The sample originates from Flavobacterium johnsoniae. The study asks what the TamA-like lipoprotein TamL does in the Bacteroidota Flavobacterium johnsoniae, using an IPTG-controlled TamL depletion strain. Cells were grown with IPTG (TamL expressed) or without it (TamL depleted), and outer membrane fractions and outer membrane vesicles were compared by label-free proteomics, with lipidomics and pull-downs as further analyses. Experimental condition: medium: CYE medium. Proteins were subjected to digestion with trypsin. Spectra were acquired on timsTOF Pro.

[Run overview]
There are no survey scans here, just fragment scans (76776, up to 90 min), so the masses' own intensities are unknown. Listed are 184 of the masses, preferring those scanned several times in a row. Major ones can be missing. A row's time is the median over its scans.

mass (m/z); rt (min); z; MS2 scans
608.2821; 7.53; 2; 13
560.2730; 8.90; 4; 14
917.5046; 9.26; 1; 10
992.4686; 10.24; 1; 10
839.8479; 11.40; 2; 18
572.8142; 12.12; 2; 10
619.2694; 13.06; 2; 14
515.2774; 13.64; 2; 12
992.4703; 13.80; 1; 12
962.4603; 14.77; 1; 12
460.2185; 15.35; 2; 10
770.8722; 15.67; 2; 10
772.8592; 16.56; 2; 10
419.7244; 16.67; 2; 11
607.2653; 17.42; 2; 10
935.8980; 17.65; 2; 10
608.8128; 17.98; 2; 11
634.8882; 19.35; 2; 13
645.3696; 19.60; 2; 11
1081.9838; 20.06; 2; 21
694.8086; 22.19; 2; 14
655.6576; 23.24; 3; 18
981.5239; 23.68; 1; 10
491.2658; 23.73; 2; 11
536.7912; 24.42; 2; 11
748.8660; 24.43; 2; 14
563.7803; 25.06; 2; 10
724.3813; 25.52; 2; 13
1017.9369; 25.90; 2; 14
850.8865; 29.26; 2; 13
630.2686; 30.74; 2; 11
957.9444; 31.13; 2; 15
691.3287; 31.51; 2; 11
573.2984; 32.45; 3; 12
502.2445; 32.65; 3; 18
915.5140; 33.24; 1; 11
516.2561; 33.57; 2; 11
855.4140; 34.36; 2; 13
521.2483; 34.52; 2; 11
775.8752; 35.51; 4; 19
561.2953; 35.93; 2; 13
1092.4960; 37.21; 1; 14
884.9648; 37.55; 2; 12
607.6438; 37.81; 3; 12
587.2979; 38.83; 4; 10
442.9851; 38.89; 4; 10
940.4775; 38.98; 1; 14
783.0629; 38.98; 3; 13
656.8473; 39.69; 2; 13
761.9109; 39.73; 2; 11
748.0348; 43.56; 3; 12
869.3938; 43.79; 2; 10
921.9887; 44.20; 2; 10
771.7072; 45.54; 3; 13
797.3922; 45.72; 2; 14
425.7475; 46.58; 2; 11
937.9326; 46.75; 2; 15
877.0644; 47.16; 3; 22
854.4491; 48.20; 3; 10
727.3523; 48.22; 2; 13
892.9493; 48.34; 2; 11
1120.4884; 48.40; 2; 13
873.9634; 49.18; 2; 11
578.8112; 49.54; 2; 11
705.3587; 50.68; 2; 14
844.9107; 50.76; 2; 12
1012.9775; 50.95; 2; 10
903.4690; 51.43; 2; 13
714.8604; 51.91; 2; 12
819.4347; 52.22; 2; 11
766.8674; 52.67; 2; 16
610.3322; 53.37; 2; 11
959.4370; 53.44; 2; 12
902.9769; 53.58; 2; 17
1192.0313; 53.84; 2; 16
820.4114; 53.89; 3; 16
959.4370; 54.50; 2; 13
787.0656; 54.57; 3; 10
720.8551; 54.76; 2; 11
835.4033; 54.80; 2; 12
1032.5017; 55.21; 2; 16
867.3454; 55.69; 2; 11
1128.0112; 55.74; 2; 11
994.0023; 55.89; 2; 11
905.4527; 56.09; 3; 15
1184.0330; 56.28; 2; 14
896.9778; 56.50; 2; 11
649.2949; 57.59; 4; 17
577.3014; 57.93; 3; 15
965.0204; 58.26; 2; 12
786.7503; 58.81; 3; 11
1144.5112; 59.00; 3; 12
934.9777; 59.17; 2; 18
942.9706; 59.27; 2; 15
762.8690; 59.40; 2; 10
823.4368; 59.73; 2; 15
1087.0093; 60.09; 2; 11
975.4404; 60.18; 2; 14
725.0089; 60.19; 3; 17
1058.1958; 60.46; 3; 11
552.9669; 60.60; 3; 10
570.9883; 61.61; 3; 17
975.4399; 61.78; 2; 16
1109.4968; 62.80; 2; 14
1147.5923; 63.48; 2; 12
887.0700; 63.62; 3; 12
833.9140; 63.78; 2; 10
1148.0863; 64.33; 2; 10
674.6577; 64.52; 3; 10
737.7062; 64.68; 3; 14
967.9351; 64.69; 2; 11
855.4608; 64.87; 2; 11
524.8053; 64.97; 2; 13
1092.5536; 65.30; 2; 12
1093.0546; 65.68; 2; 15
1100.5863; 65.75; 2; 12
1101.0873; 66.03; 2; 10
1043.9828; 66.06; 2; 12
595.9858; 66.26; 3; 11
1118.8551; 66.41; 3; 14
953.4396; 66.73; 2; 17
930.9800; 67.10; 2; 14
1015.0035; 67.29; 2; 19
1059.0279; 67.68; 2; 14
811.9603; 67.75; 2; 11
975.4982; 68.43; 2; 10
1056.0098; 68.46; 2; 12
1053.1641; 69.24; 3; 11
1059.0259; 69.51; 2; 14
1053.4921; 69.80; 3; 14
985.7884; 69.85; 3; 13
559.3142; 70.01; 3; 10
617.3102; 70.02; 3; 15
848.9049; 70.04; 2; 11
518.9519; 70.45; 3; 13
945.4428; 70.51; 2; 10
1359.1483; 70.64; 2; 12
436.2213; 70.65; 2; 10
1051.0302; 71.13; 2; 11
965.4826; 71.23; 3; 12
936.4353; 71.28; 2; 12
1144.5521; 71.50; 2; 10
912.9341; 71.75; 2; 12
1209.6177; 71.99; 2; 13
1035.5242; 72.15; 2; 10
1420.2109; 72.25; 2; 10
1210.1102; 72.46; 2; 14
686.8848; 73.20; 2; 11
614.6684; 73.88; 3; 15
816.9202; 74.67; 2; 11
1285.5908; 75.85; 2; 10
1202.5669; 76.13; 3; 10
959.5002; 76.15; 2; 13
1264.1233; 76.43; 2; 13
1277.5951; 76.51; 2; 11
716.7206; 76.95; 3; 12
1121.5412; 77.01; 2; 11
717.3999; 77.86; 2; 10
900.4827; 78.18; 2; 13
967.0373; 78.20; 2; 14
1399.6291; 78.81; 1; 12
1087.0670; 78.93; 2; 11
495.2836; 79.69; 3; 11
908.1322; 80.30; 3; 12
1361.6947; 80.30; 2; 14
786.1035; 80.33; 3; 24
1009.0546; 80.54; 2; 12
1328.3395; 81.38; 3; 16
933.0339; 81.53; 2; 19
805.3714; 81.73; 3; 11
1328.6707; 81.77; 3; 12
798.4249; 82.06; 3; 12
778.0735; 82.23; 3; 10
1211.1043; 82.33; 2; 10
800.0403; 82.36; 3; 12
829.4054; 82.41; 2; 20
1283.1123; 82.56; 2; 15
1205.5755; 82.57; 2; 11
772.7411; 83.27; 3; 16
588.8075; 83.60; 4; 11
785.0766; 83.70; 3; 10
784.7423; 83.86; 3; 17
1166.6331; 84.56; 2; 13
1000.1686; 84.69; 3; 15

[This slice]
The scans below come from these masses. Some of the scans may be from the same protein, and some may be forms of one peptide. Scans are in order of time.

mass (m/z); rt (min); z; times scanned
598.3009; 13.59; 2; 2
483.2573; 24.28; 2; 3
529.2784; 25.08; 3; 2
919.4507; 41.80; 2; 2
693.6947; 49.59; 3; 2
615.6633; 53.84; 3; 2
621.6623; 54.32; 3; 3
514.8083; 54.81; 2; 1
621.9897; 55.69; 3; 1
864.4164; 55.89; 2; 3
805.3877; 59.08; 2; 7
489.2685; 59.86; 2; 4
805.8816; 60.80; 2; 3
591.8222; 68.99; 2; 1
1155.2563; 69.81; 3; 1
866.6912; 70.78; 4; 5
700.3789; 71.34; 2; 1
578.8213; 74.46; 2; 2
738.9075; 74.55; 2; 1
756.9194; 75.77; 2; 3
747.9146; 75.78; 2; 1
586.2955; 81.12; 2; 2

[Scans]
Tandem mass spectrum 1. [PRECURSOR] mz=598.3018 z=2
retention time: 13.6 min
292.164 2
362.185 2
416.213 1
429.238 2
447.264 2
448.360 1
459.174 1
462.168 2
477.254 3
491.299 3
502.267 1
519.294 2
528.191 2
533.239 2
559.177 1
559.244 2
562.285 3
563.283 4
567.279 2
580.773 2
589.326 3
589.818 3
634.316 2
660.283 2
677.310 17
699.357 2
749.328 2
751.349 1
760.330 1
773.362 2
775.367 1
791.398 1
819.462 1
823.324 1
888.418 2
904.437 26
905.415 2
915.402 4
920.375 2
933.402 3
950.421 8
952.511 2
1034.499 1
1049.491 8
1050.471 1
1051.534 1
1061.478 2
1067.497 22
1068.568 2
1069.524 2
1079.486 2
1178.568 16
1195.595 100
Assignments: 447.26: y4, 562.29: y5, 677.31: y6, 904.44: y8, 1067.50: y9, 292.16: b2, 519.29: b4, 634.32: b5, 950.42: b8, 1049.49: b9, 429.24: y4-H2O, 660.28: y6-NH3, 773.36: y7-NH3, 1050.47: y9-NH3, 502.27: b4-NH3, 933.40: b8-NH3, 491.30: a4, 1195.60: p
Interpretation: KYNIDDSNVK (confidence 99%)
Protein: Hypothetical lipoprotein (Fjoh_2342, A5FHF7)

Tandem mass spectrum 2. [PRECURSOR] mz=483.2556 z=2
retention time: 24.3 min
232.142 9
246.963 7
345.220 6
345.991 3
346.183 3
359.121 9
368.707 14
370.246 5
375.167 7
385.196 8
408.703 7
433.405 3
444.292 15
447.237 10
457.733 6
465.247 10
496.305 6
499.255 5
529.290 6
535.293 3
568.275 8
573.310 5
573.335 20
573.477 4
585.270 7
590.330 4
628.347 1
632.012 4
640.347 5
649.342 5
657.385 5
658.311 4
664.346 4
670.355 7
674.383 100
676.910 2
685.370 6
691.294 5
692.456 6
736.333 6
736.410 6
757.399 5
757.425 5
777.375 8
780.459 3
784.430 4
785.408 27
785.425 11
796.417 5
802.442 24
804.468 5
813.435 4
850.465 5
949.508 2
Assignments: 232.14: y2, 345.22: y3, 444.29: y4, 573.34: y5, 674.38: y6, 802.44: y7, 784.43: y7-H2O, 785.41: y7-NH3, 375.17: b3-H2O
Interpretation: YQTEVLGR (confidence 99%)
Protein: TonB-linked outer membrane protein, SusC/RagA family (SAMN05444388_101374, A0A1M5GE35)

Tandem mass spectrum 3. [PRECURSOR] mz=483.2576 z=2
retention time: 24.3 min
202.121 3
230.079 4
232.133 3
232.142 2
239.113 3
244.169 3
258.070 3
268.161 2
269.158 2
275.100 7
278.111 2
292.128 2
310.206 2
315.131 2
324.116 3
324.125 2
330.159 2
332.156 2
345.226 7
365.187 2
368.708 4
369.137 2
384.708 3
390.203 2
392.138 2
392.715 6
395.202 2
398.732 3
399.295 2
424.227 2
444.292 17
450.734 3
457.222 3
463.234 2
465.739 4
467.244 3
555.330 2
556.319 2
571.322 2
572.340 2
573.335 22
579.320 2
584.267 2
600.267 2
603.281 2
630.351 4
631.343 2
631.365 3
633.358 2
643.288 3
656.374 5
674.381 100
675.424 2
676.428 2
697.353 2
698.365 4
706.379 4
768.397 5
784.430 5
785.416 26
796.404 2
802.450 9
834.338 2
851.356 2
The same precursor as scan 2 and at about the same time. Shared peaks include that scan's y2, y3, y4, y5, y6 and y7.
Assignments: 232.14: y2, 345.23: y3, 444.29: y4, 573.34: y5, 674.38: y6, 802.45: y7, 292.13: b2, 555.33: y5-H2O, 556.32: y5-NH3, 656.37: y6-H2O, 784.43: y7-H2O, 785.42: y7-NH3, 392.72: y7-H2O^2+, 275.10: b2-NH3, 603.28: b5-H2O, 365.19: a3
Interpretation: YQTEVLGR (confidence 99%)
Protein: TonB-linked outer membrane protein, SusC/RagA family (SAMN05444388_101374, A0A1M5GE35)

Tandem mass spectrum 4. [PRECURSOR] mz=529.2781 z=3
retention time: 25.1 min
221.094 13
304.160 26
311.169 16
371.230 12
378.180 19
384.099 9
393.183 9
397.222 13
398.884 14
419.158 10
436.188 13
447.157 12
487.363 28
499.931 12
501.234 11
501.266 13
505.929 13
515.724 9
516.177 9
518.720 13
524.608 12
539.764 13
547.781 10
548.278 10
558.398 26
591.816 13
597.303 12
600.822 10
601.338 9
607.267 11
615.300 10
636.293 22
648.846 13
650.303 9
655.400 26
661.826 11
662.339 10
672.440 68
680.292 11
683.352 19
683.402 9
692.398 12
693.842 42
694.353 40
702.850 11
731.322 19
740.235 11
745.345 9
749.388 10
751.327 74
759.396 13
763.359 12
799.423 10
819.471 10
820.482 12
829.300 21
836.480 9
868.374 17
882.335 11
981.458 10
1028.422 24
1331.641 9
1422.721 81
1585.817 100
Assignments: 487.36: y4, 558.40: y5, 672.44: y6, 600.82: y10^2+, 693.84: y12^2+, 636.29: b6, 751.33: b7, 1028.42: b9, 591.82: y10-H2O^2+, 749.39: y13-NH3^2+, 1585.82: p
Interpretation: AKADYSDYNAVIKK (confidence 99%)
Protein: Hypothetical lipoprotein (Fjoh_2342, A5FHF7)

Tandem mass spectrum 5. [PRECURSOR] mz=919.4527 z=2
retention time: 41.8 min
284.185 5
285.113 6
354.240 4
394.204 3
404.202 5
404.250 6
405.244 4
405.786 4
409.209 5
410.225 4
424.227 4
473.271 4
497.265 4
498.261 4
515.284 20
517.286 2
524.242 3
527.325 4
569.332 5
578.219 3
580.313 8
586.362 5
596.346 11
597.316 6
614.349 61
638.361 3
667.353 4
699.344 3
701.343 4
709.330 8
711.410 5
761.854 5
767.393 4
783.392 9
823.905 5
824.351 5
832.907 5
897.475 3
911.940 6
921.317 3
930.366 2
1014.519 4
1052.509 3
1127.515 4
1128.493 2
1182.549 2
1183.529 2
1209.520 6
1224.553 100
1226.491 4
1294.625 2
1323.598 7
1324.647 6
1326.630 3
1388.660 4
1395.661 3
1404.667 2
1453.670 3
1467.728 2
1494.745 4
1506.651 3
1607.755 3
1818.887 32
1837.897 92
Assignments: 524.24: y4, 709.33: y6, 824.35: y7, 1127.52: y10, 1224.55: y11, 1323.60: y12, 515.28: b5, 614.35: b6, 711.41: b7, 1607.76: y15-H2O, 497.27: b5-H2O, 498.26: b5-NH3, 596.35: b6-H2O, 597.32: b6-NH3, 586.36: a6, 1837.90: p
Interpretation: IVSSQVPTTTDANDSFR (confidence 90%)
Protein: Hypothetical lipoprotein (Fjoh_2510, A5FGY9)

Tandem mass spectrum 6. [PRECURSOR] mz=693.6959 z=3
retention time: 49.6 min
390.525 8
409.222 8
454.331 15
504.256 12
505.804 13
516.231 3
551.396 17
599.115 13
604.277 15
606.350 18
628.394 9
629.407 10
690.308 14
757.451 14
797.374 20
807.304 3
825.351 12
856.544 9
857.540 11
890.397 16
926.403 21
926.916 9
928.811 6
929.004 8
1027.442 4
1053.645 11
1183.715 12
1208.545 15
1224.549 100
Assignments: 409.22: y3, 1224.55: y11, 454.33: b4, 628.39: b6, 1053.65: b10, 516.23: int PTTTD
Interpretation: IKIVSSQVPTTTDANDSFR (confidence 90%)
Protein: Hypothetical lipoprotein (Fjoh_2510, A5FGY9)

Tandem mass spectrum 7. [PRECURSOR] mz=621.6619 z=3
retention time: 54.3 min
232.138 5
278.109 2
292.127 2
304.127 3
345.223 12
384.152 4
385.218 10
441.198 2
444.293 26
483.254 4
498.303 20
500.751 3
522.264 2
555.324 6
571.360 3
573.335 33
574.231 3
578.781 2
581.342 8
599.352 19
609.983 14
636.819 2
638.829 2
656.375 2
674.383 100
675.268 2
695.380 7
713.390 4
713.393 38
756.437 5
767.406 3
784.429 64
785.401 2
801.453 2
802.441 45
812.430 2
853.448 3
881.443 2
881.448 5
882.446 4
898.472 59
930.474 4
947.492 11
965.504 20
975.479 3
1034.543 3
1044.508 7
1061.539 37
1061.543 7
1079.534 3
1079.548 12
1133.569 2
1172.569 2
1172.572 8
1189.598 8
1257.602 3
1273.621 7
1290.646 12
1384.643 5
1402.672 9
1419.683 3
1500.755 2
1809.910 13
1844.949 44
Relative to scan 3, this peptide measures about 897.46 Da heavier. The peaks in common include scan 3's y2, y3, y4, y5, y6 and y7. Moved by the same mass: scan 3's b2 to 1189.60 (b10 here).
Assignments: 232.14: y2, 345.22: y3, 444.29: y4, 573.34: y5, 674.38: y6, 802.44: y7, 965.50: y8, 483.25: y8^2+, 1079.55: y9, 385.22: b3, 498.30: b4, 599.35: b5, 713.39: b6, 784.43: b7, 898.47: b8, 1061.54: b9, 1189.60: b10, 1290.65: b11, 1419.68: b12, 555.32: y5-H2O, 656.38: y6-H2O, 947.49: y8-H2O, 1133.57: y10-NH3, 581.34: b5-H2O, 695.38: b6-H2O, 767.41: b7-NH3, 881.45: b8-NH3, 1044.51: b9-NH3, 522.26: b9-H2O^2+, 1172.57: b10-NH3, 1273.62: b11-NH3, 636.82: b11-H2O^2+, 1402.67: b12-NH3, 1500.76: b13-H2O, 571.36: a5, 756.44: a7, 292.13: int YQ, 882.45: b8-NH3 iso1
Interpretation: RLDITNANYQTEVLGR (confidence 99%)
Protein: TonB-linked outer membrane protein, SusC/RagA family (SAMN05444388_101374, A0A1M5GE35)

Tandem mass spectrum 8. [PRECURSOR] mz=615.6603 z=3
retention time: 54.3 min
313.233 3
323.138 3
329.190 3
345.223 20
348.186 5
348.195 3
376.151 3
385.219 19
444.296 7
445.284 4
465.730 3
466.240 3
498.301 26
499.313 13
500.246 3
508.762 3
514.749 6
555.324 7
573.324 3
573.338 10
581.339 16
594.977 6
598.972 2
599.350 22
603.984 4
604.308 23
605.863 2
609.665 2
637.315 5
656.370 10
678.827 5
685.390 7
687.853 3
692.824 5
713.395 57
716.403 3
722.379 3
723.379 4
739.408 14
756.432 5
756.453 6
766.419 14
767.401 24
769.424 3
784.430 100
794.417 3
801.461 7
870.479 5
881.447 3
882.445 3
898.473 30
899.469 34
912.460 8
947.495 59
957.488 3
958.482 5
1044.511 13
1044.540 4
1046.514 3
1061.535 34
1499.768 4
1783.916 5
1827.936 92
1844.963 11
Compared with scan 7, this peptide measures about 18.00 Da lighter. Shared peaks include that scan's b5, b6, b7, b8, b9, y3, y4 and y5. Shifted by that mass: that scan's y6 to 656.37, y8 to 947.50.
Assignments: 345.22: y3, 444.30: y4, 573.34: y5, 656.37: y6, 947.50: y8, 385.22: b3, 498.30: b4, 599.35: b5, 713.40: b6, 784.43: b7, 898.47: b8, 1061.54: b9, 555.32: y5-H2O, 581.34: b5-H2O, 348.20: b6-H2O^2+, 766.42: b7-H2O, 767.40: b7-NH3, 881.45: b8-NH3, 1044.51: b9-NH3, 692.82: b12-NH3^2+, 756.43: a7, 870.48: a8, 1844.96: p, 882.45: b8-NH3 iso1, 899.47: b8 iso1
Interpretation: RLDITNANYQT(-h2o)EVLGR (confidence 80%) / RLDITNANYQTE(-h2o)VLGR (confidence 5%)
Protein: TonB-linked outer membrane protein, SusC/RagA family (SAMN05444388_101374, A0A1M5GE35)

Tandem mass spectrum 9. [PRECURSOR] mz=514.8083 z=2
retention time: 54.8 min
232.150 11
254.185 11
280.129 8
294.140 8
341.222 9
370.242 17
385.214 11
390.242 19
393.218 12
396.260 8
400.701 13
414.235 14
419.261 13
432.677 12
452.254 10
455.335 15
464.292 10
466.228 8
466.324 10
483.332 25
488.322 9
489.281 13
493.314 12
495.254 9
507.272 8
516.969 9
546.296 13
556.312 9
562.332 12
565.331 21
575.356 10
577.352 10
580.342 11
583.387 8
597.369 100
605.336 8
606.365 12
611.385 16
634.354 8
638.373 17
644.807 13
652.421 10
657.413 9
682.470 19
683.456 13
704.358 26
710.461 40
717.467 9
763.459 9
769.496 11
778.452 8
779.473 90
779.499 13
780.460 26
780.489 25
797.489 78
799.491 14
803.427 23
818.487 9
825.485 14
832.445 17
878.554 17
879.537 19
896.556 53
Assignments: 546.30: y5, 370.24: b4, 483.33: b5, 597.37: b6, 710.46: b7, 797.49: b8, 896.56: b9, 414.24: y4-H2O, 580.34: b6-NH3, 779.47: b8-H2O, 780.46: b8-NH3, 390.24: b8-H2O^2+, 878.55: b9-H2O, 879.54: b9-NH3, 455.34: a5, 769.50: a8, 341.22: int LNL
Interpretation: KIGALNLSVN (confidence 99%)
Protein: TonB-linked outer membrane protein, SusC/RagA family (SAMN05444388_101374, A0A1M5GE35)

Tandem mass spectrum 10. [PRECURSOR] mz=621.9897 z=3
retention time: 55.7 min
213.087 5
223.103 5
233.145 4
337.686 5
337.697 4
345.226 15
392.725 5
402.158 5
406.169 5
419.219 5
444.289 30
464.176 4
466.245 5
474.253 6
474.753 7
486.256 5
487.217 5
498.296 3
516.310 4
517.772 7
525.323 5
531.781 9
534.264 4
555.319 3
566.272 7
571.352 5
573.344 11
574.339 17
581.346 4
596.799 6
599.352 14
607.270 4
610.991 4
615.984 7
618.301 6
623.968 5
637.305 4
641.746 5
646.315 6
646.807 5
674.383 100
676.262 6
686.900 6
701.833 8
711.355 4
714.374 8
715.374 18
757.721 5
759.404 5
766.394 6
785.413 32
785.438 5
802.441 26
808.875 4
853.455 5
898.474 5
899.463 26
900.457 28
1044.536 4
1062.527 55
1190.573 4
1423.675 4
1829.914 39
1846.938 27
Relative to scan 7, this peptide measures about 0.98 Da heavier. The peaks in common include scan 7's b4, b5, y3, y4, y5, y6 and y7. Moved by the same mass: that scan's b6 to 714.37, b7 to 785.41, b8 to 899.46, b9 to 1062.53, b10 to 1190.57.
Assignments: 345.23: y3, 444.29: y4, 573.34: y5, 674.38: y6, 337.70: y6^2+, 802.44: y7, 498.30: b4, 599.35: b5, 714.37: b6, 785.41: b7, 899.46: b8, 1062.53: b9, 1190.57: b10, 646.32: b11^2+, 555.32: y5-H2O, 392.73: y7-H2O^2+, 474.25: y8-H2O^2+, 581.35: b5-H2O, 637.31: b11-H2O^2+, 701.83: b12-H2O^2+, 571.35: a5, 615.98: p-H2O^3+, 406.17: int NYQ, 464.18: int N(deam)ANY
Interpretation: RLDITN(deam)ANYQTEVLGR (confidence 85%) / RLDITNAN(deam)YQTEVLGR (confidence 15%)
Protein: TonB-linked outer membrane protein, SusC/RagA family (SAMN05444388_101374, A0A1M5GE35)

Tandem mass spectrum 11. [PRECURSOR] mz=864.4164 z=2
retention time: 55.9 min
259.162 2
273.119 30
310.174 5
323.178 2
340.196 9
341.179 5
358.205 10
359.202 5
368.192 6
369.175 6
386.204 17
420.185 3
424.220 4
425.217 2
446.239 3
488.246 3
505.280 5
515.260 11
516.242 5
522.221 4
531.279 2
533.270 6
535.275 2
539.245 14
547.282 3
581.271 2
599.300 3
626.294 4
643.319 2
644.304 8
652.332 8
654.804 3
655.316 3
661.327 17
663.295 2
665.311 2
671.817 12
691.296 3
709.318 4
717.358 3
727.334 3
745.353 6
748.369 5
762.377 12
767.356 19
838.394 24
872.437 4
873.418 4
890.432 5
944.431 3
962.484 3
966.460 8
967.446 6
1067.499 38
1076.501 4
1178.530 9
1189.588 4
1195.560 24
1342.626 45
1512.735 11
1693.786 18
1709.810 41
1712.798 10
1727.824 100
Assignments: 310.17: y2, 424.22: y3, 539.25: y4, 652.33: y5, 767.36: y6, 838.39: y7, 966.46: y8, 1067.50: y9, 1195.56: y10, 1342.63: y11, 671.82: y11^2+, 1512.74: y13, 273.12: b3, 386.20: b4, 533.27: b5, 661.33: b6, 762.38: b7, 890.43: b8, 1076.50: b10, 1189.59: b11, 522.22: y4-NH3, 1178.53: y10-NH3, 368.19: b4-H2O, 369.18: b4-NH3, 515.26: b5-H2O, 516.24: b5-NH3, 643.32: b6-H2O, 644.30: b6-NH3, 745.35: b7-NH3, 873.42: b8-NH3, 358.21: a4, 505.28: a5, 1727.82: p, 446.24: int GIFQ
Interpretation: TNGIFQTQADIDNYK (confidence 99%)
Protein: TonB-linked outer membrane protein, SusC/RagA family (SAMN05444388_101374, A0A1M5GE35)

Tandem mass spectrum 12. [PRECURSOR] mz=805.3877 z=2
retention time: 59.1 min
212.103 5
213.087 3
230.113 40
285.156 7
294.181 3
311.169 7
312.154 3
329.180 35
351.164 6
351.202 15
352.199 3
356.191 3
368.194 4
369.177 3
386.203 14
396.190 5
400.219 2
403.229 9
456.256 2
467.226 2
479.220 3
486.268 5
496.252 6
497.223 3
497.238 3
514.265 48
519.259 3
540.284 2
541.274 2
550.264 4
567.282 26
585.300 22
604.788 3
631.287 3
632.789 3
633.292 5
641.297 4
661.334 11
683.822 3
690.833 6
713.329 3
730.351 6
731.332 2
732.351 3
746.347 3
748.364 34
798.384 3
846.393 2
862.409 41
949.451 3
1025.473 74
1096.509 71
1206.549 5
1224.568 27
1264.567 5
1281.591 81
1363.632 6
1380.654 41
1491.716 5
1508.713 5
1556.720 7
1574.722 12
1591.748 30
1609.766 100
Assignments: 294.18: y2, 351.20: y3, 661.33: y5, 1025.47: y8, 1224.57: y10, 1281.59: y11, 641.30: y11^2+, 1380.65: y12, 690.83: y12^2+, 1508.71: y13, 230.11: b2, 329.18: b3, 386.20: b4, 514.27: b5, 585.30: b6, 748.36: b7, 862.41: b8, 1096.51: b10, 1206.55: y10-H2O, 1264.57: y11-NH3, 632.79: y11-NH3^2+, 1363.63: y12-NH3, 746.35: y13-NH3^2+, 212.10: b2-H2O, 213.09: b2-NH3, 311.17: b3-H2O, 312.15: b3-NH3, 368.19: b4-H2O, 369.18: b4-NH3, 496.25: b5-H2O, 497.24: b5-NH3, 567.28: b6-H2O, 730.35: b7-H2O, 731.33: b7-NH3, 486.27: a5, 1609.77: p, 285.16: int QVG, 356.19: int VGQA
Interpretation: TQVGQAYNSFYGFK (confidence 99%)
Protein: TonB-linked outer membrane protein, SusC/RagA family (SAMN05444388_101374, A0A1M5GE35)

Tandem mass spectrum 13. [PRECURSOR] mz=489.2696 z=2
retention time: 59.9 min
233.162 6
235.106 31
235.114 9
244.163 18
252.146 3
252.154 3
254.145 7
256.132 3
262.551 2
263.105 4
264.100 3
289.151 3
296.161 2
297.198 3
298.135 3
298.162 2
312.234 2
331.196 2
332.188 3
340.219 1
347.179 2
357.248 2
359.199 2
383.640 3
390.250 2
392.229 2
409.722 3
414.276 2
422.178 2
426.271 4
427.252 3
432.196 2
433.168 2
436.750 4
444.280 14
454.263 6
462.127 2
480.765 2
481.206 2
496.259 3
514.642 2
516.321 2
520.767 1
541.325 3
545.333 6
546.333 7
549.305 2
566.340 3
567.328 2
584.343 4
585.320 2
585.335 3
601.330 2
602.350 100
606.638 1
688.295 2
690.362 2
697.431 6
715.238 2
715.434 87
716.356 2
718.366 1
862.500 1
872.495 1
Assignments: 244.16: y2, 357.25: y3, 444.28: y4, 545.33: y5, 602.35: y6, 715.43: y7, 862.50: y8, 263.11: b2, 340.22: y3-NH3, 426.27: y4-H2O, 427.25: y4-NH3, 584.34: y6-H2O, 585.32: y6-NH3, 697.43: y7-H2O, 716.36: b7-H2O, 235.11: a2
Interpretation: DFLGTSLPK (confidence 99%)
Protein: TonB-linked outer membrane protein, SusC/RagA family (SAMN05444388_101374, A0A1M5GE35)

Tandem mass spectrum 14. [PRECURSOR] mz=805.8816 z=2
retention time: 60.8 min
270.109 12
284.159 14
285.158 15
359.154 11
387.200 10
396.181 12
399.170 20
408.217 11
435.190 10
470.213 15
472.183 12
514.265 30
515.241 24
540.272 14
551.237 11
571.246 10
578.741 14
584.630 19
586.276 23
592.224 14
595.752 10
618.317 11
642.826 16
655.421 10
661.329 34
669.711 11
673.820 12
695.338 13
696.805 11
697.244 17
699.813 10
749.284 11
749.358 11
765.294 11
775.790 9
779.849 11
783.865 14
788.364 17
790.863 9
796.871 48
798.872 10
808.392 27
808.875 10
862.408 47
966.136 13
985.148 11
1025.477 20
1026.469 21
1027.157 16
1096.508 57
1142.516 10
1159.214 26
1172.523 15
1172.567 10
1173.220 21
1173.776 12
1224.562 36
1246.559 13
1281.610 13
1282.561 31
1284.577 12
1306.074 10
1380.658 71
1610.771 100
Relative to scan 12, this peptide measures about 0.99 Da heavier. Shared peaks include scan 12's y5, y8, y10, y11 and y12. Shifted by that mass: scan 12's b5 to 515.24, b6 to 586.28, b7 to 749.36.
Assignments: 514.27: y4, 661.33: y5, 862.41: y7, 1025.48: y8, 1096.51: y9, 1224.56: y10, 1281.61: y11, 1380.66: y12, 515.24: b5, 586.28: b6, 749.36: b7, 796.87: p-H2O^2+
Interpretation: TQ(deam)VGQAYNSFYGFK (confidence 90%) / TQVGQ(deam)AYNSFYGFK (confidence 5%)
Protein: TonB-linked outer membrane protein, SusC/RagA family (SAMN05444388_101374, A0A1M5GE35)

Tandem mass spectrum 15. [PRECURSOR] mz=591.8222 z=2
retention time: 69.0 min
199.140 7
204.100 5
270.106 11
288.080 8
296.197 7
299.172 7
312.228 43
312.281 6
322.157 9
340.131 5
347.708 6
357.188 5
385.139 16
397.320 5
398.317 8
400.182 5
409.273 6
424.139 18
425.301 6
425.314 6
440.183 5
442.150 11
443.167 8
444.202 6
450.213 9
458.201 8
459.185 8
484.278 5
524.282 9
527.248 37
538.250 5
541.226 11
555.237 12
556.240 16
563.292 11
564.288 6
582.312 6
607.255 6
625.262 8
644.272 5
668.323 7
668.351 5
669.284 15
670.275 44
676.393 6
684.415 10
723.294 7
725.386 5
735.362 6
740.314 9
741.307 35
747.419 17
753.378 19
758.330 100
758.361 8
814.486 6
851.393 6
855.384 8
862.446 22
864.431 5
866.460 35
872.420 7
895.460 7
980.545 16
Assignments: 204.10: y2, 758.33: y8, 312.23: b3, 425.31: b4, 866.46: b9, 299.17: y3-H2O, 740.31: y8-H2O, 741.31: y8-NH3, 676.39: b7-H2O, 397.32: a4, 270.11: int PGD, 288.08: int GDD, 400.18: int DGLN
Interpretation: VVIIPGDDGLNA (confidence 65%)
Protein: Hypothetical lipoprotein (Fjoh_2342, A5FHF7), if the peptide is right

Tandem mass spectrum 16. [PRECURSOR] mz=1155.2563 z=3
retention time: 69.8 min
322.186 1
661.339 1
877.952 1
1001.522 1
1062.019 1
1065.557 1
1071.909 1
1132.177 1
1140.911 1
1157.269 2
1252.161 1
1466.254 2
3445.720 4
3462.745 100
Assignments: 322.19: y2, 1001.52: y9, 877.95: y17^2+, 1252.16: y23^2+, 1466.25: y27^2+, 661.34: b6, 1062.02: b20^2+
Interpretation: TNGIFQTQADIDNYKN(deam)AAGVVIQPNAKPGDFR (confidence 20%) / TNGIFQTQADIDN(deam)YKNAAGVVIQPNAKPGDFR (confidence 20%) / TNGIFQTQADIDNYKNAAGVVIQPNAKPGDFR at M+1 (confidence 5%)
Protein: TonB-linked outer membrane protein, SusC/RagA family (SAMN05444388_101374, A0A1M5GE35), if the peptide is right

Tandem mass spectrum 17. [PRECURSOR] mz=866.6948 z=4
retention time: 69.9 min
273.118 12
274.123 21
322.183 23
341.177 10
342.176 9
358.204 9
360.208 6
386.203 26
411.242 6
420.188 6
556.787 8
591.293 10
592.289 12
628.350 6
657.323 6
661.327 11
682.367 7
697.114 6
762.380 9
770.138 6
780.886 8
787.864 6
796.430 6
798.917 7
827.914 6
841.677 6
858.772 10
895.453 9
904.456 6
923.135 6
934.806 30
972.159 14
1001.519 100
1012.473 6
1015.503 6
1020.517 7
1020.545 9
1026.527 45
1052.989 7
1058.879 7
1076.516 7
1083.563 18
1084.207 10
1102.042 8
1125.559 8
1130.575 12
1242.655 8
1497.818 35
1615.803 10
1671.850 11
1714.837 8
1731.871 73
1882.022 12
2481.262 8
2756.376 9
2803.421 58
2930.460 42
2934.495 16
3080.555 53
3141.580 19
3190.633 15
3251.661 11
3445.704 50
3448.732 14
Assignments: 322.18: y2, 591.29: y5, 904.46: y8, 1001.52: y9, 1242.66: y11, 1497.82: y14, 1882.02: y18, 682.37: y19^3+, 796.43: y22^3+, 934.81: y26^3+, 2930.46: y27, 1026.53: y28^3+, 3190.63: y29, 273.12: b3, 386.20: b4, 661.33: b6, 762.38: b7, 1076.52: b10, 3141.58: b30, 420.19: y3-NH3, 556.79: y10-NH3^2+, 1615.80: y30-NH3^2+, 1052.99: b20-NH3^2+, 1102.04: b21-H2O^2+, 1731.87: p^2+
Interpretation: TNGIFQTQADIDNYKNAAGVVIQPNAKPGDFR at M+1 (confidence 70%) / TNGIFQTQADIDN(deam)YKNAAGVVIQPNAKPGDFR (confidence 10%) / TNGIFQTQADIDNYKN(deam)AAGVVIQPNAKPGDFR (confidence 5%)
Protein: TonB-linked outer membrane protein, SusC/RagA family (SAMN05444388_101374, A0A1M5GE35)

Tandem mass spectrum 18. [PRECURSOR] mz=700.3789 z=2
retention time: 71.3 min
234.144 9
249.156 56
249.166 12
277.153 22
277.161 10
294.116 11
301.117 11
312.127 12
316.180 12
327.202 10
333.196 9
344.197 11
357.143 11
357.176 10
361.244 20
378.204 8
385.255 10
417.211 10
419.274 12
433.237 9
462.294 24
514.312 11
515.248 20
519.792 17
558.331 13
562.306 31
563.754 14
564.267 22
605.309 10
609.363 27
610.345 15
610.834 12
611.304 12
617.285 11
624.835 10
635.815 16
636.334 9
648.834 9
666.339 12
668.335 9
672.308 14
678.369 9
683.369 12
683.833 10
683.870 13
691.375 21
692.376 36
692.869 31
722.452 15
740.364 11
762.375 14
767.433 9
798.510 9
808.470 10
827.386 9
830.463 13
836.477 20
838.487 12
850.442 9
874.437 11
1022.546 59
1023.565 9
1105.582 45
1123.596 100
Assignments: 361.24: y3, 462.29: y4, 609.36: y5, 722.45: y6, 836.48: y7, 1022.55: y9, 1123.60: y10, 562.31: y10^2+, 277.15: b2, 378.20: b3, 564.27: b5, 1105.58: y10-H2O, 417.21: b4-H2O, 249.16: a2, 691.38: p-H2O^2+, 301.12: int GEN, 357.18: int ENL
Interpretation: YLTGENLFTITK (confidence 99%)
Protein: TonB-linked outer membrane protein, SusC/RagA family (SAMN05444388_101374, A0A1M5GE35)

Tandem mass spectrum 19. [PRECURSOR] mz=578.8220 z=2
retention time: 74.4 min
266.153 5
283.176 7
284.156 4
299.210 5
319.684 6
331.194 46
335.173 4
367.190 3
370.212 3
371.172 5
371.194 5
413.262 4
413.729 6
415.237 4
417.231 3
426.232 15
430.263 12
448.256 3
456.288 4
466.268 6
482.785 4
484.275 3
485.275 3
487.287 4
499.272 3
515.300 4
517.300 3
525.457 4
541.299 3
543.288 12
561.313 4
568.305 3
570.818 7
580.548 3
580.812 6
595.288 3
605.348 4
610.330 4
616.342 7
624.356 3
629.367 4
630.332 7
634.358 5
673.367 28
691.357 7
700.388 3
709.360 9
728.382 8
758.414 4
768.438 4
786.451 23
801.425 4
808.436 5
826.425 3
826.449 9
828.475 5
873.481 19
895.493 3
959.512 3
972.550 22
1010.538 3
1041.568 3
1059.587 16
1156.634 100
Assignments: 331.19: y3, 430.26: y4, 616.34: y5, 673.37: y6, 786.45: y7, 873.48: y8, 972.55: y9, 1059.59: y10, 284.16: b3, 371.19: b4, 484.28: b5, 541.30: b6, 826.45: b8, 1010.54: b10, 768.44: y7-H2O, 1041.57: y10-H2O, 266.15: b3-H2O, 466.27: b5-H2O, 709.36: b7-H2O, 808.44: b8-H2O, 1156.63: p
Interpretation: PSVSLGWVPSK (confidence 99%)
Protein: TonB-linked outer membrane protein, SusC/RagA family (SAMN05444388_101374, A0A1M5GE35)

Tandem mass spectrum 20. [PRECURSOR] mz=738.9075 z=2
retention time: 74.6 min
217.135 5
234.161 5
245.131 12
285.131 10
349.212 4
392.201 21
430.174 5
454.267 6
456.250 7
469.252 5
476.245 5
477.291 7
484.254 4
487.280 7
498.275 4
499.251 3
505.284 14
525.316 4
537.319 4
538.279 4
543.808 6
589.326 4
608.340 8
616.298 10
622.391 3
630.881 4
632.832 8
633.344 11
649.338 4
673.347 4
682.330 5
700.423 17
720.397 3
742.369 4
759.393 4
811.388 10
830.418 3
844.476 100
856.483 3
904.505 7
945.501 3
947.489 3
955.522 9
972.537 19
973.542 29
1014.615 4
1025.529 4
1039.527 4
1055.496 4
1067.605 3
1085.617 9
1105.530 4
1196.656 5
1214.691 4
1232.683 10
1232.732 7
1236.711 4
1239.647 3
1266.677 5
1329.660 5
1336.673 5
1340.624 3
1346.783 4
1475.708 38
Assignments: 700.42: y6, 844.48: y8, 972.54: y9, 1085.62: y10, 1232.68: y11, 245.13: b2, 392.20: b3, 505.28: b4, 633.34: b5, 1067.61: y10-H2O, 608.34: y11-NH3^2+, 217.14: a2, 477.29: a4
Interpretation: MIFLQGSPILTEK (confidence 90%)
Protein: GH3 auxin-responsive promoter (SAMN05444388_101920, A0A1M5HMD0)

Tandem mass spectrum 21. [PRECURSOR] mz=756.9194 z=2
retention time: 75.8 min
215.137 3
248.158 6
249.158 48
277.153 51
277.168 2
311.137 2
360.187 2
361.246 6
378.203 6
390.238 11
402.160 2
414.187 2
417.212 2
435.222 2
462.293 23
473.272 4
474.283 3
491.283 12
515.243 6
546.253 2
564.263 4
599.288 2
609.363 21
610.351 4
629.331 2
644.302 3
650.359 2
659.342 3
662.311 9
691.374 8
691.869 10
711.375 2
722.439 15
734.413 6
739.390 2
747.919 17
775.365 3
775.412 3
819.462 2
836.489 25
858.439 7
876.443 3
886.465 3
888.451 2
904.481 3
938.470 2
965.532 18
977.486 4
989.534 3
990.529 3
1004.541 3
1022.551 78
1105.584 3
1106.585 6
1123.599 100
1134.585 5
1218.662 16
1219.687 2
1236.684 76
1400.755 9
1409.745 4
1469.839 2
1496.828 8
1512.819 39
Against scan 18, this peptide measures about 113.08 Da heavier. Recurring here: that scan's y3, y4, y5, y6, y7, y9 and y10. Shifted by that mass: that scan's b2 to 390.24 (b3 here), b3 to 491.28 (b4 here).
Assignments: 248.16: y2, 361.25: y3, 462.29: y4, 609.36: y5, 722.44: y6, 836.49: y7, 965.53: y8, 1022.55: y9, 1123.60: y10, 1236.68: y11, 277.15: b2, 390.24: b3, 491.28: b4, 904.48: b8, 819.46: y7-NH3, 1004.54: y9-H2O, 1105.58: y10-H2O, 1106.59: y10-NH3, 1218.66: y11-H2O, 691.37: y12-H2O^2+, 691.87: y12-NH3^2+, 473.27: b4-H2O, 659.34: b6-H2O, 886.47: b8-H2O, 1134.59: b10-H2O, 249.16: a2, 747.92: p-H2O^2+, 215.14: int LT, 378.20: int YLT, 402.16: int TGEN, 435.22: int YLTG
Interpretation: LYLTGENLFTITK (confidence 99%)
Protein: TonB-linked outer membrane protein, SusC/RagA family (SAMN05444388_101374, A0A1M5GE35)

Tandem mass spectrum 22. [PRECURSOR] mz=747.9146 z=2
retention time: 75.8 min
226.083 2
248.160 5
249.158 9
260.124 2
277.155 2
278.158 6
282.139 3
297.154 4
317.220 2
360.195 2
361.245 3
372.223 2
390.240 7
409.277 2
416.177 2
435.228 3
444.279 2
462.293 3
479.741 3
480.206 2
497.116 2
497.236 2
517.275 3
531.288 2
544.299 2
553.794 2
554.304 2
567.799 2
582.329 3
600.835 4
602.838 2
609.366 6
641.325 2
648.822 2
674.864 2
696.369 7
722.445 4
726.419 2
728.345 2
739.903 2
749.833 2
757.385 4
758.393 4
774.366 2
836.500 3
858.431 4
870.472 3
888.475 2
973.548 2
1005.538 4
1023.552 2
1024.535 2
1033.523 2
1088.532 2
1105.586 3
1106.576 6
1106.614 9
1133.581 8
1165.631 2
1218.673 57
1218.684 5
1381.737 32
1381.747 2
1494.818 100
Compared with scan 21, this peptide measures about 18.01 Da lighter. Shared peaks include that scan's b2, b3, y2, y3, y4, y5, y6 and y7. Shifted by that mass: scan 21's y10 to 1105.59, y11 to 1218.67.
Assignments: 248.16: y2, 361.25: y3, 462.29: y4, 609.37: y5, 722.45: y6, 836.50: y7, 1105.59: y10, 1218.67: y11, 1381.74: y12, 277.16: b2, 390.24: b3, 1033.52: b9, 444.28: y4-H2O, 1005.54: y9-NH3, 544.30: y10-H2O^2+, 600.84: y11-H2O^2+, 372.22: b3-H2O, 641.33: b6-H2O, 249.16: a2, 1494.82: p, 360.20: int YLT(-h2o)
Interpretation: LYLT(-h2o)GENLFTITK (confidence 65%) / LYLTGE(-h2o)NLFTITK (confidence 25%)
Protein: TonB-linked outer membrane protein, SusC/RagA family (SAMN05444388_101374, A0A1M5GE35)

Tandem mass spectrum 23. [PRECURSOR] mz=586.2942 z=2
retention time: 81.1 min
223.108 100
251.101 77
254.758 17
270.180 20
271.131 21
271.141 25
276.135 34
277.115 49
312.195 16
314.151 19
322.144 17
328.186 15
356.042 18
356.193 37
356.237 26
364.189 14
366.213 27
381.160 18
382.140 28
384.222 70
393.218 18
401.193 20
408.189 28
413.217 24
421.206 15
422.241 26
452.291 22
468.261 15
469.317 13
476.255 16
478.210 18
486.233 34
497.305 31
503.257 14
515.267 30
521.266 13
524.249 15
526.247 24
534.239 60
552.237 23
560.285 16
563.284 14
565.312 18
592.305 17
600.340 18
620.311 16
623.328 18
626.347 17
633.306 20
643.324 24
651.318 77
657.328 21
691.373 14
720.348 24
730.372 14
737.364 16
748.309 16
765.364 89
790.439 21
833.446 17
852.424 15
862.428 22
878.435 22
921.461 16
Assignments: 521.27: y4, 790.44: y7, 251.10: b2, 382.14: b3, 878.44: b8, 277.12: y2-NH3, 503.26: y4-H2O, 534.24: b5-H2O, 633.31: b6-H2O, 223.11: a2, 270.18: int LGV, 384.22: int LGVN, 408.19: int YML
Interpretation: SYMLGVNLQF (confidence 99%)
Protein: TonB-linked outer membrane protein, SusC/RagA family (SAMN05444388_101374, A0A1M5GE35)

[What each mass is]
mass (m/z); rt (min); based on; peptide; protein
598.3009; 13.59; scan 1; KYNIDDSNVK; Hypothetical lipoprotein (A5FHF7)
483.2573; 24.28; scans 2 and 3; YQTEVLGR; TonB-linked outer membrane protein, SusC/RagA family (A0A1M5GE35)
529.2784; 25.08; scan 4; AKADYSDYNAVIKK; Hypothetical lipoprotein (A5FHF7)
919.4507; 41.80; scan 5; IVSSQVPTTTDANDSFR; Hypothetical lipoprotein (A5FGY9)
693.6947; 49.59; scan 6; IKIVSSQVPTTTDANDSFR; Hypothetical lipoprotein (A5FGY9)
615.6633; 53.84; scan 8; RLDITNANYQT(-h2o)EVLGR (site uncertain); TonB-linked outer membrane protein, SusC/RagA family (A0A1M5GE35)
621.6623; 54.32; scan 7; RLDITNANYQTEVLGR; TonB-linked outer membrane protein, SusC/RagA family (A0A1M5GE35)
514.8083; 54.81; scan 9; KIGALNLSVN; TonB-linked outer membrane protein, SusC/RagA family (A0A1M5GE35)
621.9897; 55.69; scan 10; RLDITN(deam)ANYQTEVLGR (site uncertain); TonB-linked outer membrane protein, SusC/RagA family (A0A1M5GE35)
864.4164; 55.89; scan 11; TNGIFQTQADIDNYK; TonB-linked outer membrane protein, SusC/RagA family (A0A1M5GE35)
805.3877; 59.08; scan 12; TQVGQAYNSFYGFK; TonB-linked outer membrane protein, SusC/RagA family (A0A1M5GE35)
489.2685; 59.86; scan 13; DFLGTSLPK; TonB-linked outer membrane protein, SusC/RagA family (A0A1M5GE35)
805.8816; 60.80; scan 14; TQ(deam)VGQAYNSFYGFK (site uncertain); TonB-linked outer membrane protein, SusC/RagA family (A0A1M5GE35)
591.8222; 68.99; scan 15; VVIIPGDDGLNA (uncertain); Hypothetical lipoprotein (A5FHF7), if the peptide is right
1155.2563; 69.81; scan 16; TNGIFQTQADIDNYKN(deam)AAGVVIQPNAKPGDFR (only a guess); TonB-linked outer membrane protein, SusC/RagA family (A0A1M5GE35), if the peptide is right
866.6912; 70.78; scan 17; TNGIFQTQADIDNYKNAAGVVIQPNAKPGDFR at M+1 (modification uncertain); TonB-linked outer membrane protein, SusC/RagA family (A0A1M5GE35)
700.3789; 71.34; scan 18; YLTGENLFTITK; TonB-linked outer membrane protein, SusC/RagA family (A0A1M5GE35)
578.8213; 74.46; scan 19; PSVSLGWVPSK; TonB-linked outer membrane protein, SusC/RagA family (A0A1M5GE35)
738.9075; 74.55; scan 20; MIFLQGSPILTEK; GH3 auxin-responsive promoter (A0A1M5HMD0)
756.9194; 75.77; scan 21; LYLTGENLFTITK; TonB-linked outer membrane protein, SusC/RagA family (A0A1M5GE35)
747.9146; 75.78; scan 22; LYLT(-h2o)GENLFTITK (site uncertain); TonB-linked outer membrane protein, SusC/RagA family (A0A1M5GE35)
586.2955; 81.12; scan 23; SYMLGVNLQF; TonB-linked outer membrane protein, SusC/RagA family (A0A1M5GE35)

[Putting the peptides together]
- Scans 1 and 4: 2 peptides of Hypothetical lipoprotein (Fjoh_2342, A5FHF7). These scans cover residues 147-169 of its 172 residues. Scan 15 may belong here too.
- Scans 2, 3, 7, 8, 9, 10, 11, 12, 13, 14, 17, 18, 19, 21, 22 and 23: 11 peptides of TonB-linked outer membrane protein, SusC/RagA family (SAMN05444388_101374, A0A1M5GE35). These scans cover residues 628-638, 771-780, 816-861, 877-885, 919-934, 996-1008 and 1040-1049 of its 1049 residues. Scan 16 may belong here too.
- Scans 5 and 6: 2 peptides of Hypothetical lipoprotein (Fjoh_2510, A5FGY9). These scans cover residues 125-143 of its 335 residues.